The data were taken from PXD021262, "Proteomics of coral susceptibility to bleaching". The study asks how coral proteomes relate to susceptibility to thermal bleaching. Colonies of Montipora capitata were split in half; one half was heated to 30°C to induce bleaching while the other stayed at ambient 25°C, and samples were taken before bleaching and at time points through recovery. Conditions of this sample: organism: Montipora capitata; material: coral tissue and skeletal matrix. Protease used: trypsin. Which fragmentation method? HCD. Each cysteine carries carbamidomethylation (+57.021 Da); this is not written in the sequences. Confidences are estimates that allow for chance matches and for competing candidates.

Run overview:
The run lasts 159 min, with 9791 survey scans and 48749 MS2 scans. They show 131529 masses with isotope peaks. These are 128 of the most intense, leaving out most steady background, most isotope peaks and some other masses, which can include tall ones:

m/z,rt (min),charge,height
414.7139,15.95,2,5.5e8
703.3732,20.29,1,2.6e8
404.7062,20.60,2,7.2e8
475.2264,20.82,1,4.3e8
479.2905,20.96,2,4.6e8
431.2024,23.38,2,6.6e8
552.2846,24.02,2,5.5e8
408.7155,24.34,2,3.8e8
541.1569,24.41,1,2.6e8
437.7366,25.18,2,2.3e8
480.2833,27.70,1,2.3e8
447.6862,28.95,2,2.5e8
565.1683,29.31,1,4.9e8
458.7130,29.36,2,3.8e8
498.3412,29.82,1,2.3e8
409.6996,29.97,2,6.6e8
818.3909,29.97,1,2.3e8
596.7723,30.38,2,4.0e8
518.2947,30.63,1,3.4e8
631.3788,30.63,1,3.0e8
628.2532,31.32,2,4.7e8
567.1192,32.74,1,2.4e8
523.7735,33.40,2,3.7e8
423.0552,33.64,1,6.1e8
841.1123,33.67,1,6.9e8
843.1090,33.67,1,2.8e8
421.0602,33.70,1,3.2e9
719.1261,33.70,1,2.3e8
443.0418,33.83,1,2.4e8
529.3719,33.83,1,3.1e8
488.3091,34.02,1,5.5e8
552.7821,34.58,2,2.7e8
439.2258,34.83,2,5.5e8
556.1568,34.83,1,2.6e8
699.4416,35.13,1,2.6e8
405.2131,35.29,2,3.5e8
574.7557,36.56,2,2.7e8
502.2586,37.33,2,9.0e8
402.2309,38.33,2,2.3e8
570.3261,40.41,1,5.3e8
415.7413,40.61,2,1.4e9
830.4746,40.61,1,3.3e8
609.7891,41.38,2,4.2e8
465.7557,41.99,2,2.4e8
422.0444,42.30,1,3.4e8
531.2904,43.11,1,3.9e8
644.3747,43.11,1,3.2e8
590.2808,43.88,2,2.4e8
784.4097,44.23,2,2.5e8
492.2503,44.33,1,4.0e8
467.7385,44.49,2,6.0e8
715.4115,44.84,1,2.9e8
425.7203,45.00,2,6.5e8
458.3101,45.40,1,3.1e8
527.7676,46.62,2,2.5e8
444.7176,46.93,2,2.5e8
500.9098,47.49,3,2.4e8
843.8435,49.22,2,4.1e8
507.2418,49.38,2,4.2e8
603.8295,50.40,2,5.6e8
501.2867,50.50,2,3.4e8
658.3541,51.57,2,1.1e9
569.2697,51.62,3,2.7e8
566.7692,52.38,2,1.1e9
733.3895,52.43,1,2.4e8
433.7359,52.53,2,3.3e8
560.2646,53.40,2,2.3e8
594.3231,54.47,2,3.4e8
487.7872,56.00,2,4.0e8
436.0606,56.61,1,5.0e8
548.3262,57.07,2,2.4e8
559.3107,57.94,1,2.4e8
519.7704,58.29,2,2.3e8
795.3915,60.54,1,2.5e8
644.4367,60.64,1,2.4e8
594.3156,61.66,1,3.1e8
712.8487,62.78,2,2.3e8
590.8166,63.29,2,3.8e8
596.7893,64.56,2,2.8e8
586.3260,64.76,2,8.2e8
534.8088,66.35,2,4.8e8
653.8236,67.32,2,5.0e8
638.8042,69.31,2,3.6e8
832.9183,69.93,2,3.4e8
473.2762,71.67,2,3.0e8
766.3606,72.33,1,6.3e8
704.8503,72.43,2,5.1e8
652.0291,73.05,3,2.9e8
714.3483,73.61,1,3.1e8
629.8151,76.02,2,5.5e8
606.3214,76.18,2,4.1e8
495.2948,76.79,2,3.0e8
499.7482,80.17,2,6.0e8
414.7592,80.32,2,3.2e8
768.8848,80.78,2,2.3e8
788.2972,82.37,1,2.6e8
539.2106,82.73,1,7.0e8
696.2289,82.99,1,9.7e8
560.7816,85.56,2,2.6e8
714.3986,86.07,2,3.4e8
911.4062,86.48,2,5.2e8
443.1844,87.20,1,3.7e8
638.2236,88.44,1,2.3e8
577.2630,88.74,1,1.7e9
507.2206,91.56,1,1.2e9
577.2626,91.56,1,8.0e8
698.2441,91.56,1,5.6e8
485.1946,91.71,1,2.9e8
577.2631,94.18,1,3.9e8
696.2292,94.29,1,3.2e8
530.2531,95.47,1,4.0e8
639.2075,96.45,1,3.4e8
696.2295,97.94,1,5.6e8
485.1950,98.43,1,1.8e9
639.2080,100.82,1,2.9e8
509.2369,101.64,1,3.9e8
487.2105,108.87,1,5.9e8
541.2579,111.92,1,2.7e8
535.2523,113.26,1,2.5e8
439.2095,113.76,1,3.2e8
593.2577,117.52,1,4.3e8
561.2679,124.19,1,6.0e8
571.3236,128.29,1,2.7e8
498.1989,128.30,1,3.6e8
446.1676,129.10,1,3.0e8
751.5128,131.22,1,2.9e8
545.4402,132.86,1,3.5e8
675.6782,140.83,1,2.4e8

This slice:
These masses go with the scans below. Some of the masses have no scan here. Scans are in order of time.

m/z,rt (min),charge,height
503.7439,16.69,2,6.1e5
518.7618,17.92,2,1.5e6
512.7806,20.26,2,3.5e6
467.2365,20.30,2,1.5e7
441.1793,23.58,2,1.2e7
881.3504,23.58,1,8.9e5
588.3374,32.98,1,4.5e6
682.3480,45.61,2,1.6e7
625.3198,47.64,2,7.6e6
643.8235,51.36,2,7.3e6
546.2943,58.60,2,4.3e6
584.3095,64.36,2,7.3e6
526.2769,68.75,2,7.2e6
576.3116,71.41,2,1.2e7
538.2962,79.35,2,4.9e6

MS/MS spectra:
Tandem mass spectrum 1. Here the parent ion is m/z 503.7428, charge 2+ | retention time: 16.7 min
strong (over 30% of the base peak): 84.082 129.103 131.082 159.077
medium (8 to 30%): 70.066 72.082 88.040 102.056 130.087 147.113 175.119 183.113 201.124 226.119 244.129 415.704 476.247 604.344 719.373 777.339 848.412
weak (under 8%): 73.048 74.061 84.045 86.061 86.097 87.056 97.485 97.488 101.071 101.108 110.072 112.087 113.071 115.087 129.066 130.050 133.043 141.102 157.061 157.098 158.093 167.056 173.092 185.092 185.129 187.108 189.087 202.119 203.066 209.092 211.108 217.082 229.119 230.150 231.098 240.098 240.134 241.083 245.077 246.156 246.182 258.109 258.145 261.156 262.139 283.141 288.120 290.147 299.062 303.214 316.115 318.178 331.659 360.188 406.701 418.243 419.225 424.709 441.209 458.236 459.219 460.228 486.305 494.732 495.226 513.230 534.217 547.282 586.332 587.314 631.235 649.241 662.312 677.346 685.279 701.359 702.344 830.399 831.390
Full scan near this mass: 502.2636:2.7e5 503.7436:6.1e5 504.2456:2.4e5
Peptide matches:
- SAEDKGTGNK: 90%
Matched peaks: y1-H2O at 129.103, a2 at 131.082, Imm-K-NH3 at 84.082, b2 at 159.077, y1 at 147.113, y1-NH3 at 130.087, y5 at 476.247, Imm-E at 102.056, y8-H2O++ at 415.704, y8 at 848.412, y7 at 719.373, y6 at 604.344, y2-NH3 at 244.129, Imm-D at 88.040, Imm-E-H2O at 84.045, Imm-N at 87.056, y3 at 318.178, b3 at 288.120, Imm-T at 74.061, y8-H2O at 830.399, y9++ at 460.228, y5-H2O at 458.236, y7-H2O at 701.359, y2 at 261.156, y7++ at 360.188, y5-NH3 at 459.219, y8++ at 424.709, internal AED at 316.115, y8-NH3 at 831.390, y7-NH3 at 702.344, y4 at 419.225, y6-H2O at 586.332, b5-H2O at 513.230, Imm-K at 101.108, y6-NH3 at 587.314

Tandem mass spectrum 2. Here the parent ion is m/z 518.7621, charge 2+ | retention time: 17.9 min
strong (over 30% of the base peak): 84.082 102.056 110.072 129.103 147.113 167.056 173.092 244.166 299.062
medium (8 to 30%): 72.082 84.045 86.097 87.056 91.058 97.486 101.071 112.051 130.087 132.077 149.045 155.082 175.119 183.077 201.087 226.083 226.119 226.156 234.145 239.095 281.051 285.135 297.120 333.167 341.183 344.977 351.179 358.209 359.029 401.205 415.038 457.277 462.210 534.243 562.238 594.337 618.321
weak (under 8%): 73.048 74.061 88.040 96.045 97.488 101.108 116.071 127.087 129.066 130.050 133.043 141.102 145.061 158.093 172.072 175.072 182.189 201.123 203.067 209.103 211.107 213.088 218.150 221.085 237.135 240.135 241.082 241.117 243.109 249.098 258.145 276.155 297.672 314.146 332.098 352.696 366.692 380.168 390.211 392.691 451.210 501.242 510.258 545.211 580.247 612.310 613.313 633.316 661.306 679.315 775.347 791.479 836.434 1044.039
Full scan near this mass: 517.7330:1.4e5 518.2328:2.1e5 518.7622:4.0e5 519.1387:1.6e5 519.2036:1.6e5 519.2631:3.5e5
Peptide matches:
- EANQHVNPK: 99%
Matched peaks: y1-H2O at 129.103, Imm-K-NH3 at 84.082, y2 at 244.166, y1 at 147.113, Imm-H at 110.072, a2 at 173.092, a1 at 102.056, y3 at 358.209, b2-H2O at 183.077, y1-NH3 at 130.087, Imm-N at 87.056, Imm-E-H2O at 84.045, y2-H2O at 226.156, y5 at 594.337, b5-H2O at 562.238, b3-H2O at 297.120, b2 at 201.087, y4 at 457.277, Imm-Q at 101.071, y3-NH3 at 341.183, Imm-V at 72.082, internal HVN at 351.179, Imm-K at 101.108, b5 at 580.247, b6 at 679.315, b7-H2O at 775.347, internal NQH at 380.168, internal ANQ at 314.146, y7 at 836.434, b6-H2O at 661.306, y5++ at 297.672

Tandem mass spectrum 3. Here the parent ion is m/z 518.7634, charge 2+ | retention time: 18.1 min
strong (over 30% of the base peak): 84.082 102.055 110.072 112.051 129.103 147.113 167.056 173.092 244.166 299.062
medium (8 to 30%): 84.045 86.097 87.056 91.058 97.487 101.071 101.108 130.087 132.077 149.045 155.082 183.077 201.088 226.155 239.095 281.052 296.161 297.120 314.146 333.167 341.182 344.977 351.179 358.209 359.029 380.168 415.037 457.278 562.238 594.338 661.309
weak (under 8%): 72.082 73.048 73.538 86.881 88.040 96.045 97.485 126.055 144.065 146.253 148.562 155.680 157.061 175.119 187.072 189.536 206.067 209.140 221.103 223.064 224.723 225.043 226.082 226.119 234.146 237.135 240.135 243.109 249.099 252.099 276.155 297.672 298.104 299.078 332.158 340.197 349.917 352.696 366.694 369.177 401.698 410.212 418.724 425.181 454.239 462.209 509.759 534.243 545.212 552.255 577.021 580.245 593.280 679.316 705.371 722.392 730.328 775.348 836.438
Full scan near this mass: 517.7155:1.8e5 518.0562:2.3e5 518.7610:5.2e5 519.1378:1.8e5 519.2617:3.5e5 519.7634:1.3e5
The same precursor as scan 2 and at about the same time. The peaks in common include that scan's b6, y1, y2, y3, y4, y5, y5++ and y7.
Peptide matches:
- EANQHVNPK: 99%
Matched peaks: y2 at 244.166, y1-H2O at 129.103, Imm-K-NH3 at 84.082, Imm-H at 110.072, a2 at 173.092, y1 at 147.113, a1 at 102.055, y3 at 358.209, b2-H2O at 183.077, Imm-E-H2O at 84.045, y4 at 457.278, y2-H2O at 226.155, Imm-N at 87.056, y1-NH3 at 130.087, y5 at 594.338, b3-H2O at 297.120, b5-H2O at 562.238, Imm-Q at 101.071, internal NQH at 380.168, internal ANQ at 314.146, y3-NH3 at 341.182, Imm-K at 101.108, internal HVN at 351.179, b6-H2O at 661.309, b2 at 201.088, b5 at 580.245, y6-NH3 at 705.371, y5++ at 297.672, parent-H2O++ at 509.759, y7++ at 418.724, b6 at 679.316, y7-NH3++ at 410.212, y7 at 836.438, a5 at 552.255, b4-H2O at 425.181, y8++ at 454.239, y3-H2O at 340.197, b7-H2O at 775.348, Imm-V at 72.082, b3-NH3 at 298.104, y6 at 722.392

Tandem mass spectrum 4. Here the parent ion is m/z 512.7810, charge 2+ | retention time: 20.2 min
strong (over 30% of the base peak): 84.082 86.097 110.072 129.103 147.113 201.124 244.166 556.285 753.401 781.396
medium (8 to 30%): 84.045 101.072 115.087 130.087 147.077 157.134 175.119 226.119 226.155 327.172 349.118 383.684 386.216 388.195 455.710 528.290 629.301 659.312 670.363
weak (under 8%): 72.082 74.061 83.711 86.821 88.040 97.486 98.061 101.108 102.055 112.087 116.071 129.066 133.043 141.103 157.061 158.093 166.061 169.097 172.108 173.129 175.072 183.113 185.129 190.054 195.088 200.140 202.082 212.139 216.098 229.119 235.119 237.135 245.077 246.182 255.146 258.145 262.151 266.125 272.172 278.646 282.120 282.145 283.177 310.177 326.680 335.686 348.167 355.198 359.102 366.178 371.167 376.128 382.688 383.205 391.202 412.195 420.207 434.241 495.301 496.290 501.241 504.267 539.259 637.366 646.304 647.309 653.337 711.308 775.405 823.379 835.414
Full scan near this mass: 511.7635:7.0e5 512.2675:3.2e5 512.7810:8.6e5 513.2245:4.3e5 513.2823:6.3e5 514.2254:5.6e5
Peptide matches:
- SSGRPAPQPK: 99%
Matched peaks: y1-H2O at 129.103, y2 at 244.166, b8 at 781.396, a8 at 753.401, Imm-K-NH3 at 84.082, y1 at 147.113, b6 at 556.285, y2-H2O at 226.155, b7++ at 327.172, b4 at 388.195, y1-NH3 at 130.087, Imm-Q-NH3 at 84.045, Imm-Q at 101.072, a2 at 147.077, a6 at 528.290, parent-NH3++ at 504.267, Imm-K at 101.108, b6++ at 278.646, b2 at 175.072, Imm-R-NH3 at 112.087, y5-NH3++ at 262.151, y6 at 637.366, y3-NH3 at 355.198, b2-H2O at 157.061, b8++ at 391.202, b4-NH3 at 371.167, b7 at 653.337, b6-NH3 at 539.259, b8-NH3++ at 382.688

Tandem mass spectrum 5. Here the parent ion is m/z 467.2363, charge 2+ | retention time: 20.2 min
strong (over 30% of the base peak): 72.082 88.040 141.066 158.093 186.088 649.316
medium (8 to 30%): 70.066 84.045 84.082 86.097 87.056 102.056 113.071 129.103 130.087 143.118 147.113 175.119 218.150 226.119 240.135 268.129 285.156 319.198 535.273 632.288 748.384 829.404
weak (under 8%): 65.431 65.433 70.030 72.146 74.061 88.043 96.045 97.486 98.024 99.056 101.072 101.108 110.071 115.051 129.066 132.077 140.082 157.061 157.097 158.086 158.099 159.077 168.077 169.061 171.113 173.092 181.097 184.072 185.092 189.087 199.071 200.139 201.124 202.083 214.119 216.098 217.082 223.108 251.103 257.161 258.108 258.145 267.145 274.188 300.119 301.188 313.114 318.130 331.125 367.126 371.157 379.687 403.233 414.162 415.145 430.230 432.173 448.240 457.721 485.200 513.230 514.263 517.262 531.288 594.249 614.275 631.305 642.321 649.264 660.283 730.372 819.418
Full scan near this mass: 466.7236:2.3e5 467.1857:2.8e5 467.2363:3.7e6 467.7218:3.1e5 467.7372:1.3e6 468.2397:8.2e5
Peptide matches:
- NAVNSETAK: 99%
Matched peaks: a2 at 158.093, b2 at 186.088, Imm-V at 72.082, y6 at 649.316, y1-H2O at 129.103, Imm-K-NH3 at 84.082, y7 at 748.384, a1 at 87.056, y3 at 319.198, y1 at 147.113, internal AV-CO at 143.118, y5 at 535.273, y2 at 218.150, b3 at 285.156, y6-NH3 at 632.288, Imm-E-H2O at 84.045, b3-NH3 at 268.129, y1-NH3 at 130.087, Imm-E at 102.056, internal NS at 202.083, internal SE at 217.082, b2-NH3 at 169.061, internal SET-H2O at 300.119, internal VN at 214.119, internal NSE at 331.125, y4-H2O at 430.230, y6-H2O at 631.305, internal AV at 171.113, Imm-T at 74.061, internal SET at 318.130, y5-H2O at 517.262, y4 at 448.240, b2-H2O at 168.077, b3-H2O at 267.145, internal NSE-H2O at 313.114, internal SE-CO at 189.087, y7-H2O at 730.372, y2-H2O at 200.139, internal NSET at 432.173, y8 at 819.418, Imm-K at 101.108, a3 at 257.161, internal TA at 173.092, internal SE-H2O at 199.071, internal NS-H2O at 184.072, y3-H2O at 301.188, y2-NH3 at 201.124

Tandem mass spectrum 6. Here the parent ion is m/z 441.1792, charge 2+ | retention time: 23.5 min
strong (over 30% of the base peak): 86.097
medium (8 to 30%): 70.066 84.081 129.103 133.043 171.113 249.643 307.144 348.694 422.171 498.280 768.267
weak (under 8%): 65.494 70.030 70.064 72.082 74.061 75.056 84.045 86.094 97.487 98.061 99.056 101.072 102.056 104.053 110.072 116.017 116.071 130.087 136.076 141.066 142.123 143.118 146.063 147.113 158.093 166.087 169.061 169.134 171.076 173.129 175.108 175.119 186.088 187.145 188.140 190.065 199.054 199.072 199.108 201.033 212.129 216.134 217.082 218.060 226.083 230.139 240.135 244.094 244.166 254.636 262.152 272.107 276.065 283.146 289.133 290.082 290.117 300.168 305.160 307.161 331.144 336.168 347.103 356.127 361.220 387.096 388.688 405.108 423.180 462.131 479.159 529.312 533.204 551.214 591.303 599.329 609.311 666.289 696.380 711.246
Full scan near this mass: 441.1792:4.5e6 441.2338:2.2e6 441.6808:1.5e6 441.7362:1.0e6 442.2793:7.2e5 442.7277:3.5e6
Peptide matches:
- LGCEDCK: 99%
Matched peaks: Imm-L/I at 86.097, y2 at 307.144, Imm-C(cam) at 133.043, y1-H2O at 129.103, y6 at 768.267, b2 at 171.113, Imm-K-NH3 at 84.081, y3 at 422.171, y1 at 147.113, a2 at 143.118, internal GC at 218.060, y4 at 551.214, y1-NH3 at 130.087, internal CED at 405.108, y5 at 711.246, Imm-E at 102.056, y2-NH3 at 290.117, y4-H2O at 533.204, internal CE at 290.082, y2-H2O at 289.133, internal GCED at 462.131, Imm-E-H2O at 84.045, internal DC at 276.065, internal GCE at 347.103, internal GC-CO at 190.065, y5++ at 356.127, b3 at 331.144, internal CED-H2O at 387.096

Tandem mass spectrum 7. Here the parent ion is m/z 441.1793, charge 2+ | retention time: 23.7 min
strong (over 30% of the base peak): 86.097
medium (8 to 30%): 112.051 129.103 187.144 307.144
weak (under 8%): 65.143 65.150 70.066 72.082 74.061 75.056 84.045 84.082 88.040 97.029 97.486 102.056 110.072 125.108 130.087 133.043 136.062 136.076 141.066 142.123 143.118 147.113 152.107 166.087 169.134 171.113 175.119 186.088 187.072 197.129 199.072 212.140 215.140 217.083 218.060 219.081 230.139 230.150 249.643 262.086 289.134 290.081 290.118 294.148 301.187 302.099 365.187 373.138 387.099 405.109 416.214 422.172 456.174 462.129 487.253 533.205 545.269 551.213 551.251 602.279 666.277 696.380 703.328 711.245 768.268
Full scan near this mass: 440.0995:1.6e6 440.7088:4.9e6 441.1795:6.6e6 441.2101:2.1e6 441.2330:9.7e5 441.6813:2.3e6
The same precursor as scan 6 and at about the same time. Shared peaks include that scan's b2, y1, y2, y3, y4, y5 and y6.
Peptide matches:
- LGCEDCK: 99%
Matched peaks: Imm-L/I at 86.097, y2 at 307.144, y1-H2O at 129.103, Imm-C(cam) at 133.043, y6 at 768.268, y1 at 147.113, Imm-K-NH3 at 84.082, b2 at 171.113, y3 at 422.172, a2 at 143.118, internal GC at 218.060, internal CED at 405.109, y4 at 551.213, y5 at 711.245, y1-NH3 at 130.087, y2-H2O at 289.134, Imm-E-H2O at 84.045, y4-H2O at 533.205, y2-NH3 at 290.118, internal CE at 290.081, internal CED-H2O at 387.099, internal CE-CO at 262.086, internal GCED at 462.129, Imm-D at 88.040, Imm-E at 102.056

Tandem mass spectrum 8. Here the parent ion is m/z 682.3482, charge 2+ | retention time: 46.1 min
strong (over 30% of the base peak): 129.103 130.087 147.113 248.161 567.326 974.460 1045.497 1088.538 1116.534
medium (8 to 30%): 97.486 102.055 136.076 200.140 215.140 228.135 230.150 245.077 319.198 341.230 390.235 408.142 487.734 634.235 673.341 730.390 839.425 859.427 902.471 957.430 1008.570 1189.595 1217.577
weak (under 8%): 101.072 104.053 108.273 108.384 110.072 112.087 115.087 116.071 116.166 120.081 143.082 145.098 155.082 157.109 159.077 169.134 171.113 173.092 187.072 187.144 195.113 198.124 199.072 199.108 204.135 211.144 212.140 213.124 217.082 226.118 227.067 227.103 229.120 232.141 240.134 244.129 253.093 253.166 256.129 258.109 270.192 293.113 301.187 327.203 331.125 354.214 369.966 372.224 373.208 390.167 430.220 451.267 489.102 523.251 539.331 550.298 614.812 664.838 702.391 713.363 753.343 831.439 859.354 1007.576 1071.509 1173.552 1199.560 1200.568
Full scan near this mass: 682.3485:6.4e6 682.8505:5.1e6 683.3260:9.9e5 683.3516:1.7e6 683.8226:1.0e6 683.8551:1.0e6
Peptide matches: none found

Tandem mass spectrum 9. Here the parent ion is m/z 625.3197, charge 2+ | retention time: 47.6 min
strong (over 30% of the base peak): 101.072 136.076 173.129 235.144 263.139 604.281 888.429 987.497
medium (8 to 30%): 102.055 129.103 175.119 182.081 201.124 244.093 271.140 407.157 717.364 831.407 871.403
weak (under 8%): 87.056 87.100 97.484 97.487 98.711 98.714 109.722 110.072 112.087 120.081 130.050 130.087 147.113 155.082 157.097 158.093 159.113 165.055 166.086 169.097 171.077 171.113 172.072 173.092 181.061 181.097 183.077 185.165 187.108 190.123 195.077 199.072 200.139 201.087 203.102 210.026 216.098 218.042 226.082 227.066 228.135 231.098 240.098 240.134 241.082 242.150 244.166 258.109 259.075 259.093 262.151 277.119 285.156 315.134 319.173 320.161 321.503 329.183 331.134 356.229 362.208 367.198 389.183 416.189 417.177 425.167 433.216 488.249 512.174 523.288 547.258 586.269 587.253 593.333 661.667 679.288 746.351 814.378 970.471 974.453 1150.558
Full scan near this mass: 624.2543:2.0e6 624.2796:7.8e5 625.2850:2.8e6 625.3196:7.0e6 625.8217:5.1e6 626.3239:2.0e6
Peptide matches:
- VYVGNLGNNGSR: 99%
Matched peaks: a2 at 235.144, Imm-Y at 136.076, y9 at 888.429, y6 at 604.281, b2 at 263.139, y10 at 987.497, internal VG-CO at 129.103, y7 at 717.364, y8 at 831.407, y1 at 175.119, y9-NH3 at 871.403, internal VGN at 271.140, y5 at 547.258, Imm-N at 87.056, internal VG at 157.097, y6-NH3 at 587.253, internal NL-CO at 200.139, y1-NH3 at 158.093, b10-H2O at 970.471, internal GNL at 285.156, y8-NH3 at 814.378, internal YVG at 320.161, y4-NH3 at 416.189, y3 at 319.173, y11 at 1150.558, internal GN at 172.072, internal LG at 171.113, y2 at 262.151, b3 at 362.208, internal NL at 228.135, y6-H2O at 586.269, Imm-R-NH3 at 112.087, y4 at 433.216

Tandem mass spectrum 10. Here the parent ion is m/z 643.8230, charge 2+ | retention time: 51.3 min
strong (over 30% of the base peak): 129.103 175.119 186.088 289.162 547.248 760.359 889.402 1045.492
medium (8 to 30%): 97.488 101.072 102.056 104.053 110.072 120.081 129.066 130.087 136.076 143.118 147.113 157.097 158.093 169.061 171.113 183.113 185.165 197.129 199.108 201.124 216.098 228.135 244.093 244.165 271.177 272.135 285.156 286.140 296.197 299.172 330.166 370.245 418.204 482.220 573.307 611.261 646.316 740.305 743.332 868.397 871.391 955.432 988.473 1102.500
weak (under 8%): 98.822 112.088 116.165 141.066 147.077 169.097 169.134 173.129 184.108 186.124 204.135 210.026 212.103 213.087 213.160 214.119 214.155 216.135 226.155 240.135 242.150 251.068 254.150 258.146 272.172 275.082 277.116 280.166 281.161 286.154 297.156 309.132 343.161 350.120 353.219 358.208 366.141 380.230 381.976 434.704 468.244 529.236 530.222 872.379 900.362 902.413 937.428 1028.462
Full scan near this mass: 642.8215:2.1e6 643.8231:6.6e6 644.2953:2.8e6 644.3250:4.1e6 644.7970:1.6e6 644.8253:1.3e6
Peptide matches:
- AGIGVENVEENR: 99%
Matched peaks: y9 at 1045.492, internal GV-CO at 129.103, y7 at 889.402, y6 at 760.359, y4 at 547.248, y1 at 175.119, y2 at 289.162, b4 at 299.172, y5 at 646.316, y3 at 418.204, y7-H2O at 871.391, internal GIG at 228.135, y8 at 988.473, internal GI-CO at 143.118, internal GI at 171.113, b2 at 129.066, Imm-E at 102.056, a2 at 101.072, internal GV at 157.097, a4 at 271.177, internal GVE at 286.140, internal EN at 244.093, y6-NH3 at 743.332, internal EN-CO at 216.098, y2-NH3 at 272.135, y1-NH3 at 158.093, internal VEN at 343.161, y9-NH3 at 1028.462, y7-NH3 at 872.379, b3 at 242.150, y4-H2O at 529.236, a3 at 214.155, Imm-R-NH3 at 112.088, internal NV at 214.119, b5-H2O at 380.230, internal NV-CO at 186.124, b4-H2O at 281.161, y4-NH3 at 530.222

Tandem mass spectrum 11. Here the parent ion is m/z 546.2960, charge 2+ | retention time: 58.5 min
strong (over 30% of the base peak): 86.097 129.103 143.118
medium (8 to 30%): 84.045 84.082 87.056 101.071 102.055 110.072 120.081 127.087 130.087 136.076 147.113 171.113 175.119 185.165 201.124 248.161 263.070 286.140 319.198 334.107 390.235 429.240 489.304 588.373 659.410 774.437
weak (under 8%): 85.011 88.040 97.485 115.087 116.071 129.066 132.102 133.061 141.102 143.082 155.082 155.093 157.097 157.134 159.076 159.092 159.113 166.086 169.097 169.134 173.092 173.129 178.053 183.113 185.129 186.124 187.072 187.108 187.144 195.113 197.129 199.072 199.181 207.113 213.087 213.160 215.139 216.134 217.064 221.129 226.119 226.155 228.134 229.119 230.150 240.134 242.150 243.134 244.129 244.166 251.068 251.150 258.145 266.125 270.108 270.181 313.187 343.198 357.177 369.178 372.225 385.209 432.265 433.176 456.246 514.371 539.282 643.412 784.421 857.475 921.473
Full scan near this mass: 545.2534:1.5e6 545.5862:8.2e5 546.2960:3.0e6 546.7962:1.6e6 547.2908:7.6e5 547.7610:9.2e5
Peptide matches:
- GIM[Oxidation]DAVVAATK: 99%
Matched peaks: Imm-L/I at 86.097, a2 at 143.118, y1-H2O at 129.103, Imm-K-NH3 at 84.082, y4 at 390.235, y1 at 147.113, b2 at 171.113, y2 at 248.161, y5 at 489.304, y1-NH3 at 130.087, y3 at 319.198, y6 at 588.373, internal M[Oxidation]DA at 334.107, y8 at 774.437, internal DAV at 286.140, y7 at 659.410, b4 at 433.176, y9-CH4SO at 857.475, internal AAT at 244.129, y2-H2O at 230.150, internal AAT-H2O at 226.119, b4-CH4SO at 369.178, y9 at 921.473, internal AVV at 270.181, internal VAA at 242.150, b6-CH4SO at 539.282, Imm-D at 88.040, internal VAAT at 343.198, y4-H2O at 372.225, internal DAVV at 385.209

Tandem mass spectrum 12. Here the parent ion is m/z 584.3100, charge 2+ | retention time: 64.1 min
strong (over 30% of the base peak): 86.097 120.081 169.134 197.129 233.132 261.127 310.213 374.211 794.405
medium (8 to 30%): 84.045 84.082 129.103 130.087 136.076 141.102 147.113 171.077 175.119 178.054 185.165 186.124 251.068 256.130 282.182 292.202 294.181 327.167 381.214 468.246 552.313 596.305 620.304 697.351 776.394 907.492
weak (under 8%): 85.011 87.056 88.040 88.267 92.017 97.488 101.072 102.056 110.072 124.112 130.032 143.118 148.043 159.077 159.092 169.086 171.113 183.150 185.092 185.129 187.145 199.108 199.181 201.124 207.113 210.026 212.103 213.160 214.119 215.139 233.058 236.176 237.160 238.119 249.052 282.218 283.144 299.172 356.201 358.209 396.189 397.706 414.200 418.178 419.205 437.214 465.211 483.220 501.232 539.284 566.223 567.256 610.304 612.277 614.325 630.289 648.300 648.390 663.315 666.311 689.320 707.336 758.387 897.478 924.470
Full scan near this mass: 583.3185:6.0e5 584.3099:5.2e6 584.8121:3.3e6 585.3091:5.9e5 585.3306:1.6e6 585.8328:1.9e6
Peptide matches:
- M[Oxidation]LLPTGASSFK: 85%
- M[Oxidation]ILPTGASSFK: 15%
Matched peaks (first sequence): a2 at 233.132, b2 at 261.127, y8 at 794.405, Imm-L/I at 86.097, b3 at 374.211, b3-CH4SO at 310.213, Imm-F at 120.081, b2-CH4SO at 197.129, y1-H2O at 129.103, y6 at 596.305, y4 at 468.246, y7 at 697.351, y9 at 907.492, y1 at 147.113, Imm-K-NH3 at 84.082, internal PTGA at 327.167, y3 at 381.214, y8-H2O at 776.394, parent-CH4SO++ at 552.313, y1-NH3 at 130.087, internal PTG at 256.130, y2 at 294.181, internal PTGAS at 414.200, y8++ at 397.706, b3-H2O at 356.201, internal PT at 199.108, internal PT-CO at 171.113, y5 at 539.284, internal PTG-H2O at 238.119, internal TG at 159.077, internal PTGASS at 501.232

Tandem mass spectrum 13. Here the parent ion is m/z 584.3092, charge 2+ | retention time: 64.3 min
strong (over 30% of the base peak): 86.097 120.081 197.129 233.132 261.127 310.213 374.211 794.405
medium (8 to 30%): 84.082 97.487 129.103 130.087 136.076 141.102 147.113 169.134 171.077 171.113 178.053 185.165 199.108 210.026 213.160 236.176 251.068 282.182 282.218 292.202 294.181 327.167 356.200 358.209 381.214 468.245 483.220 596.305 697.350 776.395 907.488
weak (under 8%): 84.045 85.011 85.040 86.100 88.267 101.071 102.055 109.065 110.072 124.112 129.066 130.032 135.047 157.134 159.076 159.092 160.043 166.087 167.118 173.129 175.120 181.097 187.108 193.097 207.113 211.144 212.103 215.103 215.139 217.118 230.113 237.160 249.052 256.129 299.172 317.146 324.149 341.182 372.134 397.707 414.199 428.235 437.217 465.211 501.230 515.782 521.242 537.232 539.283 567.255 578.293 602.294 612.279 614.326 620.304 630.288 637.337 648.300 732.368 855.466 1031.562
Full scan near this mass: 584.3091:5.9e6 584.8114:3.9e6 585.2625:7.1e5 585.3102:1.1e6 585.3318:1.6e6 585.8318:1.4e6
Same precursor as scan 12 and at about the same time. The peaks in common include scan 12's y3, y4, y5, y6, y7, y8, y8++ and y9.
Peptide matches:
- M[Oxidation]LLPTGASSFK: 85%
- M[Oxidation]ILPTGASSFK: 15%
Matched peaks (first sequence): y8 at 794.405, a2 at 233.132, Imm-L/I at 86.097, b2 at 261.127, b3 at 374.211, b3-CH4SO at 310.213, Imm-F at 120.081, b2-CH4SO at 197.129, y1-H2O at 129.103, y6 at 596.305, y9 at 907.488, y7 at 697.350, y1 at 147.113, y4 at 468.245, y3 at 381.214, Imm-K-NH3 at 84.082, internal PTGA at 327.167, y2 at 294.181, b3-H2O at 356.200, y8-H2O at 776.395, y1-NH3 at 130.087, internal PT-CO at 171.113, internal PT at 199.108, internal GA-CO at 101.071, internal PTG at 256.129, internal GA at 129.066, internal PTGAS at 414.199, internal PTGASS at 501.230, internal TG at 159.076, y6-H2O at 578.293, internal TGA at 230.113, internal TGAS at 317.146, y5 at 539.283, internal LP at 211.144, y8++ at 397.707, internal PT-H2O at 181.097, internal TGA-H2O at 212.103

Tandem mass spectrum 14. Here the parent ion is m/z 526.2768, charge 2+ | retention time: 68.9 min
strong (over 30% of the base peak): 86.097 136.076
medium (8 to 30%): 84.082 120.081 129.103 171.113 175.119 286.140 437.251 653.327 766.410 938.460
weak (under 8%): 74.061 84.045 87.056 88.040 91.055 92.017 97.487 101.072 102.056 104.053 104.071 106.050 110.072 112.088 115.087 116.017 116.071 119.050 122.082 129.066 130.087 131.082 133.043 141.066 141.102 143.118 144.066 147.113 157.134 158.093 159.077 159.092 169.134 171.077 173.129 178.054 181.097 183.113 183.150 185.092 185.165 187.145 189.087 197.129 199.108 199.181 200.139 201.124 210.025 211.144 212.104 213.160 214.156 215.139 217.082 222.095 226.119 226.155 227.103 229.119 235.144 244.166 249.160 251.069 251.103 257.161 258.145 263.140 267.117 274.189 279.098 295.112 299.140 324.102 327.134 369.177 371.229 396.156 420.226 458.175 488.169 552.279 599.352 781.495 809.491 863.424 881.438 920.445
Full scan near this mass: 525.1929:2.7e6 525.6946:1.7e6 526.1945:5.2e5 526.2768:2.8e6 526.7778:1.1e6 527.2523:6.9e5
Peptide matches:
- LGDLTDYVR: 99%
Matched peaks: Imm-L/I at 86.097, Imm-Y at 136.076, b3 at 286.140, y3 at 437.251, y8 at 938.460, y5 at 653.327, y1 at 175.119, b2 at 171.113, y6 at 766.410, internal DL-CO at 201.124, y4 at 552.279, y7 at 881.438, a2 at 143.118, internal LT at 215.139, internal DL at 229.119, internal LT-H2O at 197.129, Imm-T at 74.061, Imm-D at 88.040, internal LT-CO at 187.145, y1-NH3 at 158.093, Imm-R-NH3 at 112.088, y2 at 274.189, y2-NH3 at 257.161, internal TD at 217.082, internal YV-CO at 235.144, y7-H2O at 863.424, y3-NH3 at 420.226, internal DY-CO at 251.103, y8-H2O at 920.445, a3 at 258.145, internal YV at 263.140, internal DY at 279.098, internal TD-CO at 189.087

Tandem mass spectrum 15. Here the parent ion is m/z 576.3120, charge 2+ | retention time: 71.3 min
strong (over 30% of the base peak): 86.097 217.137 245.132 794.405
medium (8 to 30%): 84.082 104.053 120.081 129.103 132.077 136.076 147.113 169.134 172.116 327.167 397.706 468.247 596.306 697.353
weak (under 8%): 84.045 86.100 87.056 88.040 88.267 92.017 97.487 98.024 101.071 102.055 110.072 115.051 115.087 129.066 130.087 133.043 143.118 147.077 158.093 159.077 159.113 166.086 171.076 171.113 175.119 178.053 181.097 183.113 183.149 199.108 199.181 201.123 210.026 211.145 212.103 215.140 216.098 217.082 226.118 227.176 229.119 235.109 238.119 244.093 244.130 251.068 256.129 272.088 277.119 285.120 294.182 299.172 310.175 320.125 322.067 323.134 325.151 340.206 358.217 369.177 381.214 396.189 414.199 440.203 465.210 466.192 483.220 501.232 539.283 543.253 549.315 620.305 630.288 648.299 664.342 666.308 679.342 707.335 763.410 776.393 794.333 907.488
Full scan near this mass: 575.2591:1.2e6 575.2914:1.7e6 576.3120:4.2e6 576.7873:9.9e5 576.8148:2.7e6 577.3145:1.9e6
Against scan 13, this peptide measures about 15.99 Da lighter. Recurring here: scan 13's y3, y4, y5, y6, y7, y8, y8++ and y9. Moved by the same mass: that scan's b2 to 245.132, b3 to 358.217.
Peptide matches:
- MLLPTGASSFK: 85%
- MILPTGASSFK: 15%
Matched peaks (first sequence): a2 at 217.137, Imm-L/I at 86.097, b2 at 245.132, y8 at 794.405, Imm-F at 120.081, y1-H2O at 129.103, Imm-M at 104.053, y7 at 697.353, y1 at 147.113, y8++ at 397.706, Imm-K-NH3 at 84.082, y6 at 596.306, internal PTGA at 327.167, y4 at 468.247, y1-NH3 at 130.087, internal PT-CO at 171.113, b3 at 358.217, internal PT at 199.108, internal LL-CO at 199.181, y2 at 294.182, y3 at 381.214, y9 at 907.488, y8-H2O at 776.393, internal PTGAS at 414.199, y7-H2O at 679.342, internal TG at 159.077, y5 at 539.283, internal PTGASS at 501.232, internal LP-CO at 183.149, internal PTG at 256.129, internal PTG-H2O at 238.119, internal LP at 211.145, internal GA-CO at 101.071, internal GA at 129.066, internal GAS at 216.098, internal LL at 227.176, b3-H2O at 340.206, internal PT-H2O at 181.097, internal SF at 235.109

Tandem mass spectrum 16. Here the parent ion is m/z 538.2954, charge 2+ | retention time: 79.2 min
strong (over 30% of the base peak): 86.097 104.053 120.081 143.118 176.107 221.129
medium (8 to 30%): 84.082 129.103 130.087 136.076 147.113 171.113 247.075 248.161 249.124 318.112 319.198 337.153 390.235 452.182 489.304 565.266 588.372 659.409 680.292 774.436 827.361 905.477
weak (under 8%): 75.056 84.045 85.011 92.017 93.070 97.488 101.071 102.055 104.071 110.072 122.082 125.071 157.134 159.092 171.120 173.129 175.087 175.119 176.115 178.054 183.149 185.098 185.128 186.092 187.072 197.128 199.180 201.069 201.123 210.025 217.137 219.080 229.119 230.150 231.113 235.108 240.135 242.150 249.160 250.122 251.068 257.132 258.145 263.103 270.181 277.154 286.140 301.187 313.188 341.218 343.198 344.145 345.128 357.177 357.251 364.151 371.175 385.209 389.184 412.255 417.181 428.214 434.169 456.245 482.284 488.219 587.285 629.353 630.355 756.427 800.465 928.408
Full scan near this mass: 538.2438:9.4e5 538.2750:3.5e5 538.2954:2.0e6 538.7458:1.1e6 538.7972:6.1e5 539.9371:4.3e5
Compared with scan 11, this peptide measures about 16.00 Da lighter. Recurring here: scan 11's y1, y2, y3, y4, y5, y6, y7 and y8. Moved by the same mass: that scan's b4 to 417.181, y9 to 905.477.
Peptide matches:
- GIMDAVVAATK: 99%
Matched peaks: a2 at 143.118, Imm-L/I at 86.097, Imm-M at 104.053, y1-H2O at 129.103, b2 at 171.113, y4 at 390.235, y1 at 147.113, y8 at 774.436, y5 at 489.304, internal MDA at 318.112, Imm-K-NH3 at 84.082, y2 at 248.161, y6 at 588.372, y3 at 319.198, y9 at 905.477, y7 at 659.409, y1-NH3 at 130.087, internal DAV at 286.140, internal AVV at 270.181, internal DAVV at 385.209, b4 at 417.181, internal VAA at 242.150, y2-H2O at 230.150, a4 at 389.184, internal AVVA at 341.218, y3-H2O at 301.187, internal VAAT at 343.198, b5 at 488.219, y8-H2O at 756.427, b6 at 587.285

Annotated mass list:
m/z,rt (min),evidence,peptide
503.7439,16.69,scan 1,SAEDKGTGNK
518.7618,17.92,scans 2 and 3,EANQHVNPK
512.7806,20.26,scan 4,SSGRPAPQPK
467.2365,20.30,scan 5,NAVNSETAK
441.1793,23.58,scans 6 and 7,LGCEDCK
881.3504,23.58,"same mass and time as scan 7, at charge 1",LGCEDCK
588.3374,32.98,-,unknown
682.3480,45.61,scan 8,unknown
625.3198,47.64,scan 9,VYVGNLGNNGSR
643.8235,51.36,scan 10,AGIGVENVEENR
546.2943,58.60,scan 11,GIM[Oxidation]DAVVAATK
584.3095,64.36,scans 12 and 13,M[Oxidation]LLPTGASSFK
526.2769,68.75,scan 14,LGDLTDYVR
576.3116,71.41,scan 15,MLLPTGASSFK
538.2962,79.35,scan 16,GIMDAVVAATK